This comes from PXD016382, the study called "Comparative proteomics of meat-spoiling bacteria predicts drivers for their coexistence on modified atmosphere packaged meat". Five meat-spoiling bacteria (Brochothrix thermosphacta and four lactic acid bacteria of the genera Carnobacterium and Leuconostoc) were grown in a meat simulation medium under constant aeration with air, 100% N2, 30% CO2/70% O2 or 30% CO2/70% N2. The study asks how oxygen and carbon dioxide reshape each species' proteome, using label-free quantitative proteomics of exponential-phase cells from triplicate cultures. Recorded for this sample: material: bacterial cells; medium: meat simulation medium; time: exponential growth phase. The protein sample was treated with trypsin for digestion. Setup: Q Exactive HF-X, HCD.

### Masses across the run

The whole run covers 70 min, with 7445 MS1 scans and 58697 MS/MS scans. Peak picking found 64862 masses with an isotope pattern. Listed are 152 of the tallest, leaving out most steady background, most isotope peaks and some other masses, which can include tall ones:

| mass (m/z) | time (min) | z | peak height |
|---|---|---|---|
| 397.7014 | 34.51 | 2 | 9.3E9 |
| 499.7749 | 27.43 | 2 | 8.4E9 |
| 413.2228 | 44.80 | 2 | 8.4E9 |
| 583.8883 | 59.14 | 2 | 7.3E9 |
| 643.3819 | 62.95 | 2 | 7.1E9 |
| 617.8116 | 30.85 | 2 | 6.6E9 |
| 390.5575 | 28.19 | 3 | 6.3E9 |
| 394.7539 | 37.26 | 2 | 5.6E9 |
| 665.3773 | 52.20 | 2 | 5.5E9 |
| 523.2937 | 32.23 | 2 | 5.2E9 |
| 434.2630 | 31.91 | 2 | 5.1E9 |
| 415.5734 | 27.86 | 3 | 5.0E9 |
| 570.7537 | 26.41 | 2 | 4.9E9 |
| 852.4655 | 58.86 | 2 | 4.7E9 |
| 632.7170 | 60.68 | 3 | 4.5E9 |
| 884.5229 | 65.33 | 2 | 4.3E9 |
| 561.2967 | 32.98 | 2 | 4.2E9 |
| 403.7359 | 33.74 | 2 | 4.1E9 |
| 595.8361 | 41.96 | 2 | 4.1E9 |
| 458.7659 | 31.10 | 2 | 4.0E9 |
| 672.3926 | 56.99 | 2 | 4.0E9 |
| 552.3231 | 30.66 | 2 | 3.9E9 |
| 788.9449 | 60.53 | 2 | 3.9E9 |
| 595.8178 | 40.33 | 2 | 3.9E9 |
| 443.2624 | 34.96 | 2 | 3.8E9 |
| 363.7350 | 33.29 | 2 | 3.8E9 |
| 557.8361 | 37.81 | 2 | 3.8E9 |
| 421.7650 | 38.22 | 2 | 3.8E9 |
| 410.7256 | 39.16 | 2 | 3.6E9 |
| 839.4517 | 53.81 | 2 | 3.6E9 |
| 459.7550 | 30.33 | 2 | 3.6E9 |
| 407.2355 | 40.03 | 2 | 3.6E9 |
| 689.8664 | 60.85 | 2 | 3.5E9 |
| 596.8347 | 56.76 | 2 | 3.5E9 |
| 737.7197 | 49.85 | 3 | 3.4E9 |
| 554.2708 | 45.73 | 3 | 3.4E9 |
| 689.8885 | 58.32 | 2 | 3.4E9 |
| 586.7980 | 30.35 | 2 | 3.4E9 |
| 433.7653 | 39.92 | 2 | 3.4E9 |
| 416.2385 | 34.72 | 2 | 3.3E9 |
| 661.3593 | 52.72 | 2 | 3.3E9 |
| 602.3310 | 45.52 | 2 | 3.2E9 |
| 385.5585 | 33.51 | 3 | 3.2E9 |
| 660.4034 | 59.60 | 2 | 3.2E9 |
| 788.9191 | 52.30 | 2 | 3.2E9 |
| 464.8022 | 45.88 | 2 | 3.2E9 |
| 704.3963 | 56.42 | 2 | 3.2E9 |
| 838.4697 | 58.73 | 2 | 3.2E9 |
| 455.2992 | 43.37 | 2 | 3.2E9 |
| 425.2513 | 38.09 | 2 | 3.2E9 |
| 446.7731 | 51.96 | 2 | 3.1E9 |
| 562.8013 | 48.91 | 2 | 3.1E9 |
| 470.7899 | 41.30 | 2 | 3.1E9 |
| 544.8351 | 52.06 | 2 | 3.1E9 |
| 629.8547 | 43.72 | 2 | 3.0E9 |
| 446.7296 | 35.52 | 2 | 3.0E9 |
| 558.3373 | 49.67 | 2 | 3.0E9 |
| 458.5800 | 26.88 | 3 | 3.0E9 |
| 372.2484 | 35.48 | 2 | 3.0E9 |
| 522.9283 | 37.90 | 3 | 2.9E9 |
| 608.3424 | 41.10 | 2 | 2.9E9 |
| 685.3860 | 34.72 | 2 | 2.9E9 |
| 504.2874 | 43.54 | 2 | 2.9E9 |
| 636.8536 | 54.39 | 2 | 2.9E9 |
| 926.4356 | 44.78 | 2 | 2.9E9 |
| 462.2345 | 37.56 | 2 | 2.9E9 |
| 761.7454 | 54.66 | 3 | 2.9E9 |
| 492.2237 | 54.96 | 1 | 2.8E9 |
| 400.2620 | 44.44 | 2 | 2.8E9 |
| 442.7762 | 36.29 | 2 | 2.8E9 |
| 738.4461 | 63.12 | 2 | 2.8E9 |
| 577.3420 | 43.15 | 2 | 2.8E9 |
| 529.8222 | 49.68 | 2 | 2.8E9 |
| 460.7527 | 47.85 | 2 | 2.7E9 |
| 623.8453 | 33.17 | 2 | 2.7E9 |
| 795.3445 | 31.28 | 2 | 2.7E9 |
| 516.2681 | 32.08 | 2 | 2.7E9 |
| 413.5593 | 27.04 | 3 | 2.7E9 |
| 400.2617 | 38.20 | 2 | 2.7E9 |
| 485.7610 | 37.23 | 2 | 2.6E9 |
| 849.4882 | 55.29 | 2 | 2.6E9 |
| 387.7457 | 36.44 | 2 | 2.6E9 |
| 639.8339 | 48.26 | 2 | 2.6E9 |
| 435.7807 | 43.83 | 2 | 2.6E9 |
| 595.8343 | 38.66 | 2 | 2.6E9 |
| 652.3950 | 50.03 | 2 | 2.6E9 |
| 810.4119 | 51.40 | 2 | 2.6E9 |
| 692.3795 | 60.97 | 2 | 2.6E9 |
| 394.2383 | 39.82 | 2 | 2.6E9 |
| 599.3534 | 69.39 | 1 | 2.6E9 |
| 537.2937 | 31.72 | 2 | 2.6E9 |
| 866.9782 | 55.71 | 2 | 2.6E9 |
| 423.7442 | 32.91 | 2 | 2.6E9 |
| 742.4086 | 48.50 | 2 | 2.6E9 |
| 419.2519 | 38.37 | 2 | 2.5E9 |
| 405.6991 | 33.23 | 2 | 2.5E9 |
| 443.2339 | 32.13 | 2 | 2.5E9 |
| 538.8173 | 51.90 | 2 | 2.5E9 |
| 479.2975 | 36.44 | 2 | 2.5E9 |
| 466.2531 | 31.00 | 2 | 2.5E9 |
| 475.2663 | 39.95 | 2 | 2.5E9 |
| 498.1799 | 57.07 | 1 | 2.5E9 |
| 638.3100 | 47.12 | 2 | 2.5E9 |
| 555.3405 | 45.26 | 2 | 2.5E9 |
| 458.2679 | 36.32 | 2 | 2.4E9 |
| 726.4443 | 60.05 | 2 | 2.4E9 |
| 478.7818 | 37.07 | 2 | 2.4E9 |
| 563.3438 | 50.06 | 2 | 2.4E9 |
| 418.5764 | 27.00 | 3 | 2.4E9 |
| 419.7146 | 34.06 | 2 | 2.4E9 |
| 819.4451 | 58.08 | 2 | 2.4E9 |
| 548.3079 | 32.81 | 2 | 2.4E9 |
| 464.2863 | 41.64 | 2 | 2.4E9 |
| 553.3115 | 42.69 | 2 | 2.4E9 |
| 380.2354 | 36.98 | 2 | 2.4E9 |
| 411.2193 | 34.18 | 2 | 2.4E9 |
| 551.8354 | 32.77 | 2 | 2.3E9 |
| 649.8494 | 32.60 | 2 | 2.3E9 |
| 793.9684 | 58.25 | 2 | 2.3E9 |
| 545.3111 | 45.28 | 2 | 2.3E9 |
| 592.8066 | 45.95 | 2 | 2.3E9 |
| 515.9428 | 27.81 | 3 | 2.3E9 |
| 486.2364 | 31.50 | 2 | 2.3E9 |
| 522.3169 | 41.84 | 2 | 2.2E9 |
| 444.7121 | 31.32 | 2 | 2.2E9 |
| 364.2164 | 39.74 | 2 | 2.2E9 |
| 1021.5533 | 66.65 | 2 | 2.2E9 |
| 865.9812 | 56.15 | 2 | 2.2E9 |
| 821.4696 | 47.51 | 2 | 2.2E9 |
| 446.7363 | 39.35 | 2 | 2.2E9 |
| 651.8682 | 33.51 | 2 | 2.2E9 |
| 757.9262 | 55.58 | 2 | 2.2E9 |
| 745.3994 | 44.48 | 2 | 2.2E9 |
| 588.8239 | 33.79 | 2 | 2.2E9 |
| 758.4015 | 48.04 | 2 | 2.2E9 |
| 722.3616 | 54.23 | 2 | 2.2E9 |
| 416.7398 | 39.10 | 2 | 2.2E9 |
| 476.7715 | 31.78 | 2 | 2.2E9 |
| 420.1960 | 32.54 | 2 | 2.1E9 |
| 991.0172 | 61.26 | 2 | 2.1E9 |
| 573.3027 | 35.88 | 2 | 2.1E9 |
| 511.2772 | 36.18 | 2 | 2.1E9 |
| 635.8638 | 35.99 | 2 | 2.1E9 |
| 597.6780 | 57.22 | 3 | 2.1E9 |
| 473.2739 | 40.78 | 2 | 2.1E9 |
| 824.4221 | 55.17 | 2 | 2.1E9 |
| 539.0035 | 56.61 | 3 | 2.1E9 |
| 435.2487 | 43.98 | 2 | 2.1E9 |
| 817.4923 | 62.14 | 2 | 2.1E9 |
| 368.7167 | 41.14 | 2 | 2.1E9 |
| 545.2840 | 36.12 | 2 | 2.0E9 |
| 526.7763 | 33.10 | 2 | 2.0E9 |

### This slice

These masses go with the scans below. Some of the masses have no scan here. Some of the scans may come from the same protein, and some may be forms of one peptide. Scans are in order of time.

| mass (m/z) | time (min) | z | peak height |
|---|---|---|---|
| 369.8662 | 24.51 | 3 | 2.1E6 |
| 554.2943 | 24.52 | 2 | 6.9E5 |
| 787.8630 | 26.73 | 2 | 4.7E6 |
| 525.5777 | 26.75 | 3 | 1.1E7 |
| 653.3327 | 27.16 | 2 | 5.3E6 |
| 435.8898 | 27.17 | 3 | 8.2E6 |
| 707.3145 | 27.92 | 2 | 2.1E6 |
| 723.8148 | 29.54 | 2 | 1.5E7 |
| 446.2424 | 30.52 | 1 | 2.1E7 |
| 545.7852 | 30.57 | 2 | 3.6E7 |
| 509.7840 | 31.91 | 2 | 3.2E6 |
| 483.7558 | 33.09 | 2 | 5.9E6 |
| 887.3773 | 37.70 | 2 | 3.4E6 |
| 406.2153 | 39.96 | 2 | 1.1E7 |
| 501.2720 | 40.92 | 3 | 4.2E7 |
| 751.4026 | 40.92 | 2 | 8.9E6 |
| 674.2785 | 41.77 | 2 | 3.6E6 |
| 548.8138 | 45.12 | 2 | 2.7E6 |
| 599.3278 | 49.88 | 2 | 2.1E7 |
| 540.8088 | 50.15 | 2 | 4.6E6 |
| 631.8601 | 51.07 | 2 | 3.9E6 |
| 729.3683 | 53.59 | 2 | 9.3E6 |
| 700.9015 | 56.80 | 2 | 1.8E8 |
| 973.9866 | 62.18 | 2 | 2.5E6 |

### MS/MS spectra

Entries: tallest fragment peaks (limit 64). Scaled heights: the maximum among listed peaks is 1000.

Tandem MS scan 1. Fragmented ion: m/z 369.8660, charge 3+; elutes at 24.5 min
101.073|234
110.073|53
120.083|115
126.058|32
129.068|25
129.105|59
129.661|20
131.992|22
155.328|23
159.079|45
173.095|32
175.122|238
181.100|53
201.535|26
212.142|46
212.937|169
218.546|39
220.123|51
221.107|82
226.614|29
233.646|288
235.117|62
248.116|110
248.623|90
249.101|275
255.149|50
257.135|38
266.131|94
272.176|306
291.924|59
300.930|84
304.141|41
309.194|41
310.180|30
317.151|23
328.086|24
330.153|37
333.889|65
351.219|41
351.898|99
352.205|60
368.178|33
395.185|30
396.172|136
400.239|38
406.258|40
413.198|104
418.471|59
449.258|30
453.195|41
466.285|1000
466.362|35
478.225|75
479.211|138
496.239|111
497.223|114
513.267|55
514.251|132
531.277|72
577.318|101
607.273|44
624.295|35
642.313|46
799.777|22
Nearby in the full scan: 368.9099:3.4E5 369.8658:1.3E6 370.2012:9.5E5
Ions assigned:
101.073 → a1
110.073 → H immonium
120.083 → F immonium
175.122 → y1
233.646 → y4^2
248.116 → b2-18
248.623 → b4-18^2
249.101 → b2-17
255.149 → y2-17
266.131 → b2
272.176 → y2
351.219 → y3-18
352.205 → y3-17
395.185 → b3-18
396.172 → b3-17
413.198 → b3
449.258 → y4-17
466.285 → y4
496.239 → b4-18
497.223 → b4-17
514.251 → b4
577.318 → y5-17
624.295 → b5-18
642.313 → b5
Match: QHFTQPPPR, very strong

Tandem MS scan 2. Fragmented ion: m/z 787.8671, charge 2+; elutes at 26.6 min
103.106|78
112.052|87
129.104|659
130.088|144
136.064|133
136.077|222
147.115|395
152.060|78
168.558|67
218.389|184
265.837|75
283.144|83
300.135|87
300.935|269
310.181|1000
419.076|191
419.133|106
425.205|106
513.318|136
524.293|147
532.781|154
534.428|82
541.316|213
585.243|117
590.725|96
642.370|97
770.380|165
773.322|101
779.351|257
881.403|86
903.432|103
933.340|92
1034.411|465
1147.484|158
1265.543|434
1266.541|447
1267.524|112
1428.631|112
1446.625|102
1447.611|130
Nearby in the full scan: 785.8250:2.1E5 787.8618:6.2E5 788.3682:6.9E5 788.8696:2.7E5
Ions assigned:
129.104 → y1-18
130.088 → y1-17
136.077 → Y immonium
147.115 → y1
283.144 → b3-17
300.135 → GNQ internal
310.181 → y2
425.205 → y3
513.318 → a5
524.293 → b5-17
541.316 → b5
585.243 → y4
642.370 → b6
773.322 → y6
779.351 → prec-17^2
903.432 → b8
933.340 → y7
1034.411 → y8
1147.484 → y9
1265.543 → b11
1266.541 → b11+i
1428.631 → b12
1446.625 → y12
Match: KGNQITC[Carbamidomethyl]TSC[Carbamidomethyl]DYK, strong

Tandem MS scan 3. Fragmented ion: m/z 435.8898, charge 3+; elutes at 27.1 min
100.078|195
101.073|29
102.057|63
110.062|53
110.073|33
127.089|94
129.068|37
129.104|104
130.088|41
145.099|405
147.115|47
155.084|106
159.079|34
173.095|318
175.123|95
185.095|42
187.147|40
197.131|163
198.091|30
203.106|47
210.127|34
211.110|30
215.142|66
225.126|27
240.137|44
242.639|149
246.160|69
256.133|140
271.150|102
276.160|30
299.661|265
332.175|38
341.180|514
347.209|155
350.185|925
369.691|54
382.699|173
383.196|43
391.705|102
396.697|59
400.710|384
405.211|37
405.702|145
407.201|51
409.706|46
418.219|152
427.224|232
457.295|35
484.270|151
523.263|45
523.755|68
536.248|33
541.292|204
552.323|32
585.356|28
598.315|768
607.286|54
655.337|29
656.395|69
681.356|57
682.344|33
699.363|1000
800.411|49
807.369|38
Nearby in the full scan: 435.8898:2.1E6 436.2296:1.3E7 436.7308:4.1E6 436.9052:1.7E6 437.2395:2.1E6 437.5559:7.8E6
Ions assigned:
101.073 → Q immonium
102.057 → a1
129.104 → y1-18
130.088 → y1-17
147.115 → y1
215.142 → a2
225.126 → b2-18
276.160 → y2
407.201 → y3
523.263 → y9-18^2
523.755 → y9-17^2
536.248 → y4
552.323 → b5-18
607.286 → y5
807.369 → y7
Match: EIQKAEAEMEK, very strong

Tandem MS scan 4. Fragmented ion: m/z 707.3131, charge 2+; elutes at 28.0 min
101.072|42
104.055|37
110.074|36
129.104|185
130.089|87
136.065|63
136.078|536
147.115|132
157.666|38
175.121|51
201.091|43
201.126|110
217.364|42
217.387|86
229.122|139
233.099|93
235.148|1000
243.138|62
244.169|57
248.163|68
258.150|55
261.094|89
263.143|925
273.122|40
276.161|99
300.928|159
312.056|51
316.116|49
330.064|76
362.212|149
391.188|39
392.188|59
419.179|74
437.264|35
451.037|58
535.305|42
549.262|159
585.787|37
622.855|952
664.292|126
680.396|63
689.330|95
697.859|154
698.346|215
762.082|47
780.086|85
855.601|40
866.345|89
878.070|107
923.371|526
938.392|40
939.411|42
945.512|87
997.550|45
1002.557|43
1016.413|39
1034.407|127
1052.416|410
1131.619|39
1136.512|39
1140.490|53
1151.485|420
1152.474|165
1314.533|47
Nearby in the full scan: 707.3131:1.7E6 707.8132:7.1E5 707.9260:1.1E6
Ions assigned:
129.104 → y1-18
130.089 → y1-17
136.078 → Y immonium
147.115 → y1
201.126 → VE-28 internal
229.122 → VE internal
235.148 → a2
258.150 → y2-18
263.143 → b2
276.161 → y2
362.212 → b3
391.188 → y3
392.188 → YVE internal
549.262 → y5
664.292 → y6
866.345 → y8
923.371 → y9
1034.407 → y10-18
1052.416 → y10
1151.485 → y11
Match: VYVEGSDDGTDEK, very strong

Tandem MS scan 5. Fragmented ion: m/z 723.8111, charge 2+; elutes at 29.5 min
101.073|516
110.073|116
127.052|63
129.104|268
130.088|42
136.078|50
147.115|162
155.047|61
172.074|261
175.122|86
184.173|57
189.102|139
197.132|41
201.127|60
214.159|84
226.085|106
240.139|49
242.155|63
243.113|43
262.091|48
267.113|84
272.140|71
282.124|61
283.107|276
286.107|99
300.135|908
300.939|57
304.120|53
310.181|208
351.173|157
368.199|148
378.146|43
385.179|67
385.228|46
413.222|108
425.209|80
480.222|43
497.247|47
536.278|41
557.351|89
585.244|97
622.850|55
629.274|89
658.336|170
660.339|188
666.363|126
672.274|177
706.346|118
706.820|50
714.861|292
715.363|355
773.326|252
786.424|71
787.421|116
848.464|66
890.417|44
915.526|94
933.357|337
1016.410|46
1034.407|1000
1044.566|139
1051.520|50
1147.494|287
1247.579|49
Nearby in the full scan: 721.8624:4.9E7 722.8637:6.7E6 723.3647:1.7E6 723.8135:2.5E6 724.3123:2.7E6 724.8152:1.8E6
Against scan 2, the neutral mass is about 128.11 Da lighter. Recurring here: that scan's y1, y2, y3, y4, y6, y7, y8 and y9.
Ions assigned:
101.073 → Q immonium
129.104 → y1-18
130.088 → y1-17
136.078 → Y immonium
147.115 → y1
155.047 → b2-17
172.074 → b2
214.159 → QI-28 internal
242.155 → QI internal
243.113 → NQ internal
262.091 → TC[Carbamidomethyl] internal
272.140 → a3
282.124 → b3-18
283.107 → b3-17
300.135 → b3
310.181 → y2
385.228 → a4
413.222 → b4
425.209 → y3
497.247 → b5-17
585.244 → y4
629.274 → y10-18^2
672.274 → y5
773.326 → y6
933.357 → y7
1034.407 → y8
1147.494 → y9
Match: GNQITC[Carbamidomethyl]TSC[Carbamidomethyl]DYK, very strong

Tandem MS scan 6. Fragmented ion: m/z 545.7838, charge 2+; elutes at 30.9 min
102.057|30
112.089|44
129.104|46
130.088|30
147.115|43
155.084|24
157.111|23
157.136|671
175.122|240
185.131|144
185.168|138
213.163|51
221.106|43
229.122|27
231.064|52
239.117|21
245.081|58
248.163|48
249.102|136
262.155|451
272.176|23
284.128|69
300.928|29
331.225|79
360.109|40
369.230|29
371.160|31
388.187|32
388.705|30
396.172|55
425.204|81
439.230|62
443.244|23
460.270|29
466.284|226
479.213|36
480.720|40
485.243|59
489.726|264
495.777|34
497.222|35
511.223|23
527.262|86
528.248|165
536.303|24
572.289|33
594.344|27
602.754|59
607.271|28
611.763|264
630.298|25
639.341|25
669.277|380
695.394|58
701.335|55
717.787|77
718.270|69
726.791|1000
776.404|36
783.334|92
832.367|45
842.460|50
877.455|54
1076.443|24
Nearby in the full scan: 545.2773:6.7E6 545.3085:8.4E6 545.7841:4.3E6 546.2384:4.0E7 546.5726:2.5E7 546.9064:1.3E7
Against scan 1, this peptide measures about 17.02 Da lighter. The peaks in common include scan 1's y1, y2 and y4. Shifted by that mass: that scan's b2 to 249.102, b3 to 396.172, b4 to 497.222.
Ions assigned:
112.089 → R-17 immonium
157.111 → y1-18
175.122 → y1
221.106 → a2
249.102 → b2
272.176 → y2
369.230 → y3
396.172 → b3
466.284 → y4
479.213 → b4-18
497.222 → b4
594.344 → y5
607.271 → b5-18
695.394 → y6
842.460 → y7
Match: [Gln->pyro-Glu]-QHFTQPPPR, very strong

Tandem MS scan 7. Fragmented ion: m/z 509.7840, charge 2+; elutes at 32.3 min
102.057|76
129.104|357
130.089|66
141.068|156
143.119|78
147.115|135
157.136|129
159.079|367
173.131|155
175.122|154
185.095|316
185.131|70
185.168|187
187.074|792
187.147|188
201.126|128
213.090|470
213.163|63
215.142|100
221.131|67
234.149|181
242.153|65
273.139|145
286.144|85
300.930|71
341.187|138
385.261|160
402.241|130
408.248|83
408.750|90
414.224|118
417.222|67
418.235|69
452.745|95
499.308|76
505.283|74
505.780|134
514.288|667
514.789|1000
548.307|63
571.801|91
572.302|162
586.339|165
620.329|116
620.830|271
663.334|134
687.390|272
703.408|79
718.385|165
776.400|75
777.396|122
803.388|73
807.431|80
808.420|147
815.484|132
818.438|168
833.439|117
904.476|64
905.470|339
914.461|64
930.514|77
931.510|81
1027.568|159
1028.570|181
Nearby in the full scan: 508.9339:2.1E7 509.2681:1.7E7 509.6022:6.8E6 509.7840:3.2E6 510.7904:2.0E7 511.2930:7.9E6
Ions assigned:
102.057 → E immonium
129.104 → y1-18
130.089 → y1-17
147.115 → y1
173.131 → a2
201.126 → b2
418.235 → y4
703.408 → y7
818.438 → y8
905.470 → y9
Match: ISDTAIEAAK, very strong
Likely also present: GEVPDPDKTSNPIR/3 at m/z 508.93, with y1 175.122, b2 187.074, b3 286.144, y3 385.261, y4 499.308, y5 586.339, y6 687.390, y7 815.484, y8 930.514, y9 1027.568

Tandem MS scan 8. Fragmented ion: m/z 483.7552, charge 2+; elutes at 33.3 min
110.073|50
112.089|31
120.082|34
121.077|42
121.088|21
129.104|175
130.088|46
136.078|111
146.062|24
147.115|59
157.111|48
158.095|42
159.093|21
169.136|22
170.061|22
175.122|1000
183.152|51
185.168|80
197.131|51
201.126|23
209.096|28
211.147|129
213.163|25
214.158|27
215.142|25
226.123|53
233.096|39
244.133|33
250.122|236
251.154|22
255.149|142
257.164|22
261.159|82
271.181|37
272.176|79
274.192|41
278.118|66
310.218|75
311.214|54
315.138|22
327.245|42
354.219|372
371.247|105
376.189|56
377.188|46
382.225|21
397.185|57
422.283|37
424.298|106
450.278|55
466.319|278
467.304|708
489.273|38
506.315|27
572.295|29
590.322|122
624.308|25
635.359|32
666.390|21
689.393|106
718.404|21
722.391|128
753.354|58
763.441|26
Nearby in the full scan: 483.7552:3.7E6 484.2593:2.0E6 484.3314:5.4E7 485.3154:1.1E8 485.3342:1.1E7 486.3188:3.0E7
Ions assigned:
129.104 → y1-18
130.088 → y1-17
136.078 → Y immonium
147.115 → y1
244.133 → y2-17
250.122 → a2
261.159 → y2
278.118 → b2
376.189 → y3
377.188 → b3
489.273 → y4
590.322 → y5
689.393 → y6
Match: NYVTLDNK, very strong

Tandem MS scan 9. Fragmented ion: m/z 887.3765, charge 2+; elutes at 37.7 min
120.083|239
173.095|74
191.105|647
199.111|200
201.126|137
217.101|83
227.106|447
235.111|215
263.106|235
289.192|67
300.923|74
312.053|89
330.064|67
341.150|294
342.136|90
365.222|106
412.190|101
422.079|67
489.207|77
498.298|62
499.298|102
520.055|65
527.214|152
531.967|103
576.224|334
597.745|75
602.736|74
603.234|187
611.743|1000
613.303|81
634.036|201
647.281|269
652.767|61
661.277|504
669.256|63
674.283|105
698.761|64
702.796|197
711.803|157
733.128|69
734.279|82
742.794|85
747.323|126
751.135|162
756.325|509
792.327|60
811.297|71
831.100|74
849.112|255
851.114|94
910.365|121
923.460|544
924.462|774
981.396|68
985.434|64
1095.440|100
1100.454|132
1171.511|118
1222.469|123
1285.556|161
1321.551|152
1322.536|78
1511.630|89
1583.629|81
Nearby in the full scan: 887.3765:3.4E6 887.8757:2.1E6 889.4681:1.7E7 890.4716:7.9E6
Ions assigned:
120.083 → F immonium
173.095 → y2-18
191.105 → y2
235.111 → a2
263.106 → b2
341.150 → PEN internal
342.136 → DPE internal
412.190 → PENA internal
489.207 → b4
527.214 → PENAD internal
603.234 → b5
613.303 → y6
674.283 → b6
698.761 → b12-17^2
734.279 → b13-17^2
742.794 → b13^2
747.323 → y14-18^2
756.325 → y14^2
792.327 → b14^2
985.434 → y9
1100.454 → y10
1171.511 → y11
1285.556 → y12
1511.630 → y14
1583.629 → b14
Match: FDPENADNEEHDAVTA, very strong

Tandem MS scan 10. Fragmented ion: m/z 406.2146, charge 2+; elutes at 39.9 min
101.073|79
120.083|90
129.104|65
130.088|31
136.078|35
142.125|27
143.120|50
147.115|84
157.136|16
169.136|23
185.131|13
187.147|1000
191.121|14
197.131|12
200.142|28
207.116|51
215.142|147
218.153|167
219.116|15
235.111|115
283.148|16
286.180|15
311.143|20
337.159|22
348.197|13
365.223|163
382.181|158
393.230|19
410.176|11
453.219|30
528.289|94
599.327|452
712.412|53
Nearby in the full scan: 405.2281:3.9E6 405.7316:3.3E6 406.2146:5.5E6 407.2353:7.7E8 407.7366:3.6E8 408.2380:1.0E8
Ions assigned:
120.083 → F immonium
393.230 → y3
Match: EAAFFAR, weak

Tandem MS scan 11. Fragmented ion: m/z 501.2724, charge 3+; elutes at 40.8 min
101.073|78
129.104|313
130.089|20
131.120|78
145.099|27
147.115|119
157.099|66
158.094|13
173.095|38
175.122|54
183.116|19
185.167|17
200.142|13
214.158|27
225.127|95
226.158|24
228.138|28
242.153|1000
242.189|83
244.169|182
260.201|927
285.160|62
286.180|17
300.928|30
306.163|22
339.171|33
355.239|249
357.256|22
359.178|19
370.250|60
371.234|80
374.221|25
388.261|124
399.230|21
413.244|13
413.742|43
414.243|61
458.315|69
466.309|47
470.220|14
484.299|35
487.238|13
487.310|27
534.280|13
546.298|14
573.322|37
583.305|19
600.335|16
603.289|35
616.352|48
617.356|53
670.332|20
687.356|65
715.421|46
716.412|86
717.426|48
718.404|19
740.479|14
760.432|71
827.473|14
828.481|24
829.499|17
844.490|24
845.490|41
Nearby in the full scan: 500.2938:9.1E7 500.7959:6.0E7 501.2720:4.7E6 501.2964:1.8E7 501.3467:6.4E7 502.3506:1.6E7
Ions assigned:
101.073 → Q immonium
158.094 → y1-17
175.122 → y1
242.189 → b2
374.221 → y3
573.322 → y5
603.289 → b5
670.332 → y6-17
687.356 → y6
Match: KLDMDLVNAQQAR, strong

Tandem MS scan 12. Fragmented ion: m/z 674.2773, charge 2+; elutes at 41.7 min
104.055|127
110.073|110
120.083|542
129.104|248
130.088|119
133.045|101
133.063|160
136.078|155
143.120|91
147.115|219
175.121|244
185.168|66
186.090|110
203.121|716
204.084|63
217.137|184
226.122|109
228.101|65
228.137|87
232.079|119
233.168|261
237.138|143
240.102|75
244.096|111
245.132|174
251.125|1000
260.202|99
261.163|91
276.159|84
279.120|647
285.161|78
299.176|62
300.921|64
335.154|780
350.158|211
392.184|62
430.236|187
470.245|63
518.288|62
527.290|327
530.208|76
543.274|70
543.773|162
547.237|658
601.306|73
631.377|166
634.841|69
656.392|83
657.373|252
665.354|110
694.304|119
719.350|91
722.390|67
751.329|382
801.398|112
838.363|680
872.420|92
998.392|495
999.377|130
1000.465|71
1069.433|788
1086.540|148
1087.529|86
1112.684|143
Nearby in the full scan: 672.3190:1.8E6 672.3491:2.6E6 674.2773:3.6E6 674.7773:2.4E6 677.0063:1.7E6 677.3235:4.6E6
Ions assigned:
104.055 → M immonium
120.083 → F immonium
133.045 → C(cam) immonium
175.121 → y1
204.084 → AC[Carbamidomethyl]-28 internal
217.137 → FP-28 internal
232.079 → AC[Carbamidomethyl] internal
245.132 → FP internal
251.125 → a2
279.120 → b2
335.154 → y2
350.158 → b3
530.208 → y4-17
547.237 → y4
694.304 → y5
751.329 → y6
838.363 → y7
998.392 → y8
1069.433 → y9
Match: FMAC[Carbamidomethyl]SGFPDC[Carbamidomethyl]R, very strong

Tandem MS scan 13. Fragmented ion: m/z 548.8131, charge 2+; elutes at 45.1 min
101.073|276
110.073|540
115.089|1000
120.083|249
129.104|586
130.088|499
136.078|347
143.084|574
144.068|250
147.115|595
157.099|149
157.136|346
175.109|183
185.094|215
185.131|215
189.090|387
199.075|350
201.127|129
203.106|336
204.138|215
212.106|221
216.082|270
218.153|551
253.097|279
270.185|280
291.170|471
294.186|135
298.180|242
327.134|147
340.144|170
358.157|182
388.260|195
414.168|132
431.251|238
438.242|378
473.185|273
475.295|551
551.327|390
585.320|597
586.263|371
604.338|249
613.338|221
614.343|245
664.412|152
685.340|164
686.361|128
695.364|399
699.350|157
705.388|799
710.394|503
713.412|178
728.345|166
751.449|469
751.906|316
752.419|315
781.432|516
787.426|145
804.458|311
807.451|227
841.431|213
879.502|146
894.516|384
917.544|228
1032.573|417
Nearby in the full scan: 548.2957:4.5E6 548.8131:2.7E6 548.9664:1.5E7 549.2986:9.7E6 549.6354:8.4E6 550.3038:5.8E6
Ions assigned:
120.083 → F immonium
175.109 → a2
185.094 → b2-18
203.106 → b2
298.180 → b3-18
710.394 → y6
781.432 → y7
894.516 → y8
Match: TTLASTFISR, strong

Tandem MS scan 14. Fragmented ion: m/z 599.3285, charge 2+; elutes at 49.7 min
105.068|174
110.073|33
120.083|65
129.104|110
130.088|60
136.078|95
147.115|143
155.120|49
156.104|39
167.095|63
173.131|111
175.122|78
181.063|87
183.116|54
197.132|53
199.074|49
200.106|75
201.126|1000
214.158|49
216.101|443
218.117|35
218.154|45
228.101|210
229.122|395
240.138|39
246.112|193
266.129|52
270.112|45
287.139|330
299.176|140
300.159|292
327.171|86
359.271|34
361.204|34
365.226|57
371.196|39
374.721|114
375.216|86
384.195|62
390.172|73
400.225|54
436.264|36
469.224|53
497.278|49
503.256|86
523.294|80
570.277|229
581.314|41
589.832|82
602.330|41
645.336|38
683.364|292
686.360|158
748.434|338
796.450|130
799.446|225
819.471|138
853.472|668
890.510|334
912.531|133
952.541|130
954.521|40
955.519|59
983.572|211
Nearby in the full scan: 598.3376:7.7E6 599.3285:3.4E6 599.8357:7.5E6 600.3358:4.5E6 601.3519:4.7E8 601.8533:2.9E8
Ions assigned:
136.078 → Y immonium
175.122 → y1
218.117 → a3
228.101 → b3-18
246.112 → b3
327.171 → b4-18
384.195 → b5-18
469.224 → y3
497.278 → b6-18
570.277 → y4
683.364 → y5
796.450 → y6
853.472 → y7
952.541 → y8
Match: SGTVGLITYMR, very strong
Likely also present: SQAILYSAFAK/2 at m/z 599.84, with y1 147.115, b2 216.101, y2 218.154, b3 287.139, y3 365.226, b4 400.225, y4 436.264, y5 523.294, y6 686.360, y7 799.446, y8 912.531, y9 983.572

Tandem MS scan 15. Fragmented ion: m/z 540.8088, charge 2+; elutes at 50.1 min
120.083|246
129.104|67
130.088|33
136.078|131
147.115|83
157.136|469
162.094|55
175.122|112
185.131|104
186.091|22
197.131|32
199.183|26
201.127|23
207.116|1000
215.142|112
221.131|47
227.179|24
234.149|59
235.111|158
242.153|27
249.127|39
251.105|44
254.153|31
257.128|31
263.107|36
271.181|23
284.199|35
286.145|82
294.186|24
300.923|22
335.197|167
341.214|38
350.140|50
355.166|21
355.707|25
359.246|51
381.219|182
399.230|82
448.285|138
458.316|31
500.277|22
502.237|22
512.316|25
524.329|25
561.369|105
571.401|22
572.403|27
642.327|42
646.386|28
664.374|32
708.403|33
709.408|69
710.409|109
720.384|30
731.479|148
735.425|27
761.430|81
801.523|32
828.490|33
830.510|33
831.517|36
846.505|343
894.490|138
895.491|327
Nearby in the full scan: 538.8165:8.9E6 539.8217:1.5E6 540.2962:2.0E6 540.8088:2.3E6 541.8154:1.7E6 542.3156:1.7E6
Ions assigned:
120.083 → F immonium
129.104 → y1-18
130.088 → y1-17
147.115 → y1
197.131 → IT-18 internal
199.183 → LI-28 internal
207.116 → a2
215.142 → IT internal
227.179 → LI internal
234.149 → y2
235.111 → b2
263.107 → FD internal
284.199 → GLI internal
286.145 → DGL internal
335.197 → y3
350.140 → b3
399.230 → DGLI internal
448.285 → y4
502.237 → b5-18
561.369 → y5
731.479 → y7
828.490 → y8-18
846.505 → y8
Match: SFDGLIITSK, very strong

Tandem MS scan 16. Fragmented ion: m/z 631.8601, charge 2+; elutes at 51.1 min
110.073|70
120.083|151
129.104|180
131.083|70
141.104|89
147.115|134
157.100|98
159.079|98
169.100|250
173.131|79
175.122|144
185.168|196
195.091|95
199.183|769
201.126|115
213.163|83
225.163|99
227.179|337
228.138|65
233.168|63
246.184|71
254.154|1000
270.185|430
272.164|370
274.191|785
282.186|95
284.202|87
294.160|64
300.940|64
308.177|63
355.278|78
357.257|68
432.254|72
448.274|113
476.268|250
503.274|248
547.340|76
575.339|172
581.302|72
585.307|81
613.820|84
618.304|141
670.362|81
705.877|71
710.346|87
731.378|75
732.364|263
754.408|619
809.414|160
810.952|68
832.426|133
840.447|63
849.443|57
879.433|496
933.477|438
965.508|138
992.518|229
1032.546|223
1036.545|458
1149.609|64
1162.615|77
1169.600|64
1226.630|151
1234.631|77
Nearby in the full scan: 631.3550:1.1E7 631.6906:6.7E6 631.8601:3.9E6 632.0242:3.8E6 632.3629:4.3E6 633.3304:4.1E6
Ions assigned:
120.083 → F immonium
129.104 → y1-18
147.115 → y1
199.183 → a2
227.179 → b2
228.138 → AGV internal
581.302 → y5
710.346 → y6
809.414 → y7
965.508 → y9
1036.545 → y10
Match: IIAGVVESAFEK, strong

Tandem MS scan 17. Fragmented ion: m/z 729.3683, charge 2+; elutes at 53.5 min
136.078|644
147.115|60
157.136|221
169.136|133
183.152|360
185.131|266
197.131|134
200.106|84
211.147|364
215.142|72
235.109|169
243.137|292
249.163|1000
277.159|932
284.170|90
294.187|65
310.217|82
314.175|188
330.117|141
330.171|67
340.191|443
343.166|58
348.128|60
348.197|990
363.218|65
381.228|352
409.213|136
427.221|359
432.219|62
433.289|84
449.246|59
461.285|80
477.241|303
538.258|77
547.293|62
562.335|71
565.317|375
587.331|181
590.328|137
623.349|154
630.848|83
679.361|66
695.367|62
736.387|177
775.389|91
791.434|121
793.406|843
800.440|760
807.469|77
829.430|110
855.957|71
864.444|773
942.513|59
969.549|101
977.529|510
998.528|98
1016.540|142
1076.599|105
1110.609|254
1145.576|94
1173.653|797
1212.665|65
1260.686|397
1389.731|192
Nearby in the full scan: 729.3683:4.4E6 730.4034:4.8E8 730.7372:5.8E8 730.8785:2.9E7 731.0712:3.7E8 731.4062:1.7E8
Ions assigned:
330.117 → b3-18
348.128 → b3
547.293 → y10-17^2
829.430 → y7
942.513 → y8
1110.609 → y10
Match: EAM[Oxidation]PALTFAFTSR, strong

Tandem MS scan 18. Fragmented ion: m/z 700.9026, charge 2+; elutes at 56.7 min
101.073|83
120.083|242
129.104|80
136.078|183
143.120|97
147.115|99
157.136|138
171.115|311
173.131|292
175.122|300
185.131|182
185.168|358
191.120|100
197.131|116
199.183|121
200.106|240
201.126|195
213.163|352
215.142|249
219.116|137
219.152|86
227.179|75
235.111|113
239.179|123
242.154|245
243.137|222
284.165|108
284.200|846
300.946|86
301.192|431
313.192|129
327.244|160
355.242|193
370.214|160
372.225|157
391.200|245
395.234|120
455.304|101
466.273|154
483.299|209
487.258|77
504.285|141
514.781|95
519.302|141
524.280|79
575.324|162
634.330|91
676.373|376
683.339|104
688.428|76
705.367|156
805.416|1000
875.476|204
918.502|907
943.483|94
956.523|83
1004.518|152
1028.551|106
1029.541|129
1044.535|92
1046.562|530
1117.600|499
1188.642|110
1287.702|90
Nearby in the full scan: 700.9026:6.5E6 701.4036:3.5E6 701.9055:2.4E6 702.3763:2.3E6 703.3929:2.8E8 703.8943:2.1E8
Ions assigned:
101.073 → Q immonium
143.120 → a2
157.136 → LA-28 internal
171.115 → b2
173.131 → IS-28 internal
175.122 → y1
185.131 → LA internal
200.106 → AQ internal
201.126 → IS internal
215.142 → IE-28 internal
242.154 → QI internal
243.137 → IE internal
284.200 → b3
313.192 → LAQ internal
327.244 → a4
355.242 → b4
370.214 → GLAQ internal
391.200 → y3
455.304 → a5
466.273 → b5-17
483.299 → b5
487.258 → y4-17
504.285 → y4
514.781 → y9-18^2
575.324 → y5
676.373 → y6
805.416 → y7
918.502 → y8
1028.551 → y9-18
1029.541 → y9-17
1046.562 → y9
1117.600 → y10
1287.702 → y12
Match: IGLAQIETAISER, very strong

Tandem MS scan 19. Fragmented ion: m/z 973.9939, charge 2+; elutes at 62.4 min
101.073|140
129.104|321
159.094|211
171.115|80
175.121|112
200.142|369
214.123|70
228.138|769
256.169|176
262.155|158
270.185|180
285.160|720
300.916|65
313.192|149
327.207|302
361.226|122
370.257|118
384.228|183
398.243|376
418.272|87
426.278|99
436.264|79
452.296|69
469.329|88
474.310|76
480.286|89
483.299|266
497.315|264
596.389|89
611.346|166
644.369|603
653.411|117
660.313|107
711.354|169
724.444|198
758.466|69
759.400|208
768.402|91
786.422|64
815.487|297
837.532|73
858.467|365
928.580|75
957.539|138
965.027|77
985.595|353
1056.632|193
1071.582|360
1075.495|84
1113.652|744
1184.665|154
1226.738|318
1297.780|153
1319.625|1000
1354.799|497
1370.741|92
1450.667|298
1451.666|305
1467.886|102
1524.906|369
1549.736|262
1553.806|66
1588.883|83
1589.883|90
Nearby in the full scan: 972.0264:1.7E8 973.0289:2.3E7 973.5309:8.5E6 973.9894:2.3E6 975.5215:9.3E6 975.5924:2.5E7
Ions assigned:
175.121 → y1
200.142 → a2
228.138 → b2
270.185 → GIV internal
285.160 → b3
398.243 → b4
480.286 → b5-17
497.315 → b5
660.313 → y10^2
711.354 → y5
1075.495 → y8
1319.625 → y10
1450.667 → y11
1451.666 → y11+i
1549.736 → y12
Match: NIGIVMPFSNYPYFER, very strong

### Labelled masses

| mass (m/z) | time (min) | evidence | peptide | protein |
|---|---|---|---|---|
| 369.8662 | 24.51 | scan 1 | QHFTQPPPR | topA |
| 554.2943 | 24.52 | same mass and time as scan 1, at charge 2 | QHFTQPPPR | topA |
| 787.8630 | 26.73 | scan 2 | KGNQITC[Carbamidomethyl]TSC[Carbamidomethyl]DYK | topA |
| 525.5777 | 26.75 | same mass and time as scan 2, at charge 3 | KGNQITC[Carbamidomethyl]TSC[Carbamidomethyl]DYK | topA |
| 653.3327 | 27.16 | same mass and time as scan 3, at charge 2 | EIQKAEAEMEK | topA |
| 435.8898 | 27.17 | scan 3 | EIQKAEAEMEK | topA |
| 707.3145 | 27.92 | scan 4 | VYVEGSDDGTDEK | topA |
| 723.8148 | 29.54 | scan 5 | GNQITC[Carbamidomethyl]TSC[Carbamidomethyl]DYK | topA |
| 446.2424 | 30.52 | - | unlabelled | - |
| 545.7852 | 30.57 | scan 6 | [Gln->pyro-Glu]-QHFTQPPPR | topA |
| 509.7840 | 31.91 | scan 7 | ISDTAIEAAK | topA |
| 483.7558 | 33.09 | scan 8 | NYVTLDNK | topA |
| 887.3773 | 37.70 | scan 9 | FDPENADNEEHDAVTA | tcyP |
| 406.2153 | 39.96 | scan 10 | EAAFFAR (uncertain) | tcyP, if the peptide is right |
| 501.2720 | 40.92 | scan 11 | KLDMDLVNAQQAR | topA |
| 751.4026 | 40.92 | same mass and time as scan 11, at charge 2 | KLDMDLVNAQQAR | topA |
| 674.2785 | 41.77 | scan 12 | FMAC[Carbamidomethyl]SGFPDC[Carbamidomethyl]R | topA |
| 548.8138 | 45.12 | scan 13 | TTLASTFISR | LacI family transcriptional regulator (A0A1D2KH80) |
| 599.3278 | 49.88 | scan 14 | SGTVGLITYMR | topA |
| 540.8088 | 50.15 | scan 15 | SFDGLIITSK | LacI family transcriptional regulator (A0A1D2KH80) |
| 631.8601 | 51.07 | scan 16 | IIAGVVESAFEK | LacI family transcriptional regulator (A0A1D2KH80) |
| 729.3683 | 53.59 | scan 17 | EAM[Oxidation]PALTFAFTSR | tcyP |
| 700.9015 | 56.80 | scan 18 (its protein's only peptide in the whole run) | IGLAQIETAISER | copZ (rests on one peptide) |
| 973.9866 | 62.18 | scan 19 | NIGIVMPFSNYPYFER | LacI family transcriptional regulator (A0A1D2KH80) |

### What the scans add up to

- Scans 1, 2, 3, 4, 5, 6, 7, 8, 11, 12 and 14: 10 peptides of DNA topoisomerase 1 (topA, A0A1D2KVS2). These scans cover residues 127-139, 290-300, 306-315, 417-429, 451-459, 491-498, 557-567, 596-606 and 675-687 of its 692 residues.
- Scans 9 and 17: 2 peptides of L-cystine uptake protein TcyP (tcyP, A0A1D2LA13). These scans cover residues 294-306 and 445-460 of its 460 residues. Scan 10 may belong here too.
- Scans 13, 15, 16 and 19: 4 peptides of LacI family transcriptional regulator (BTBSAS_80015, A0A1D2KH80). These scans cover residues 60-87, 114-123 and 301-310 of its 310 residues.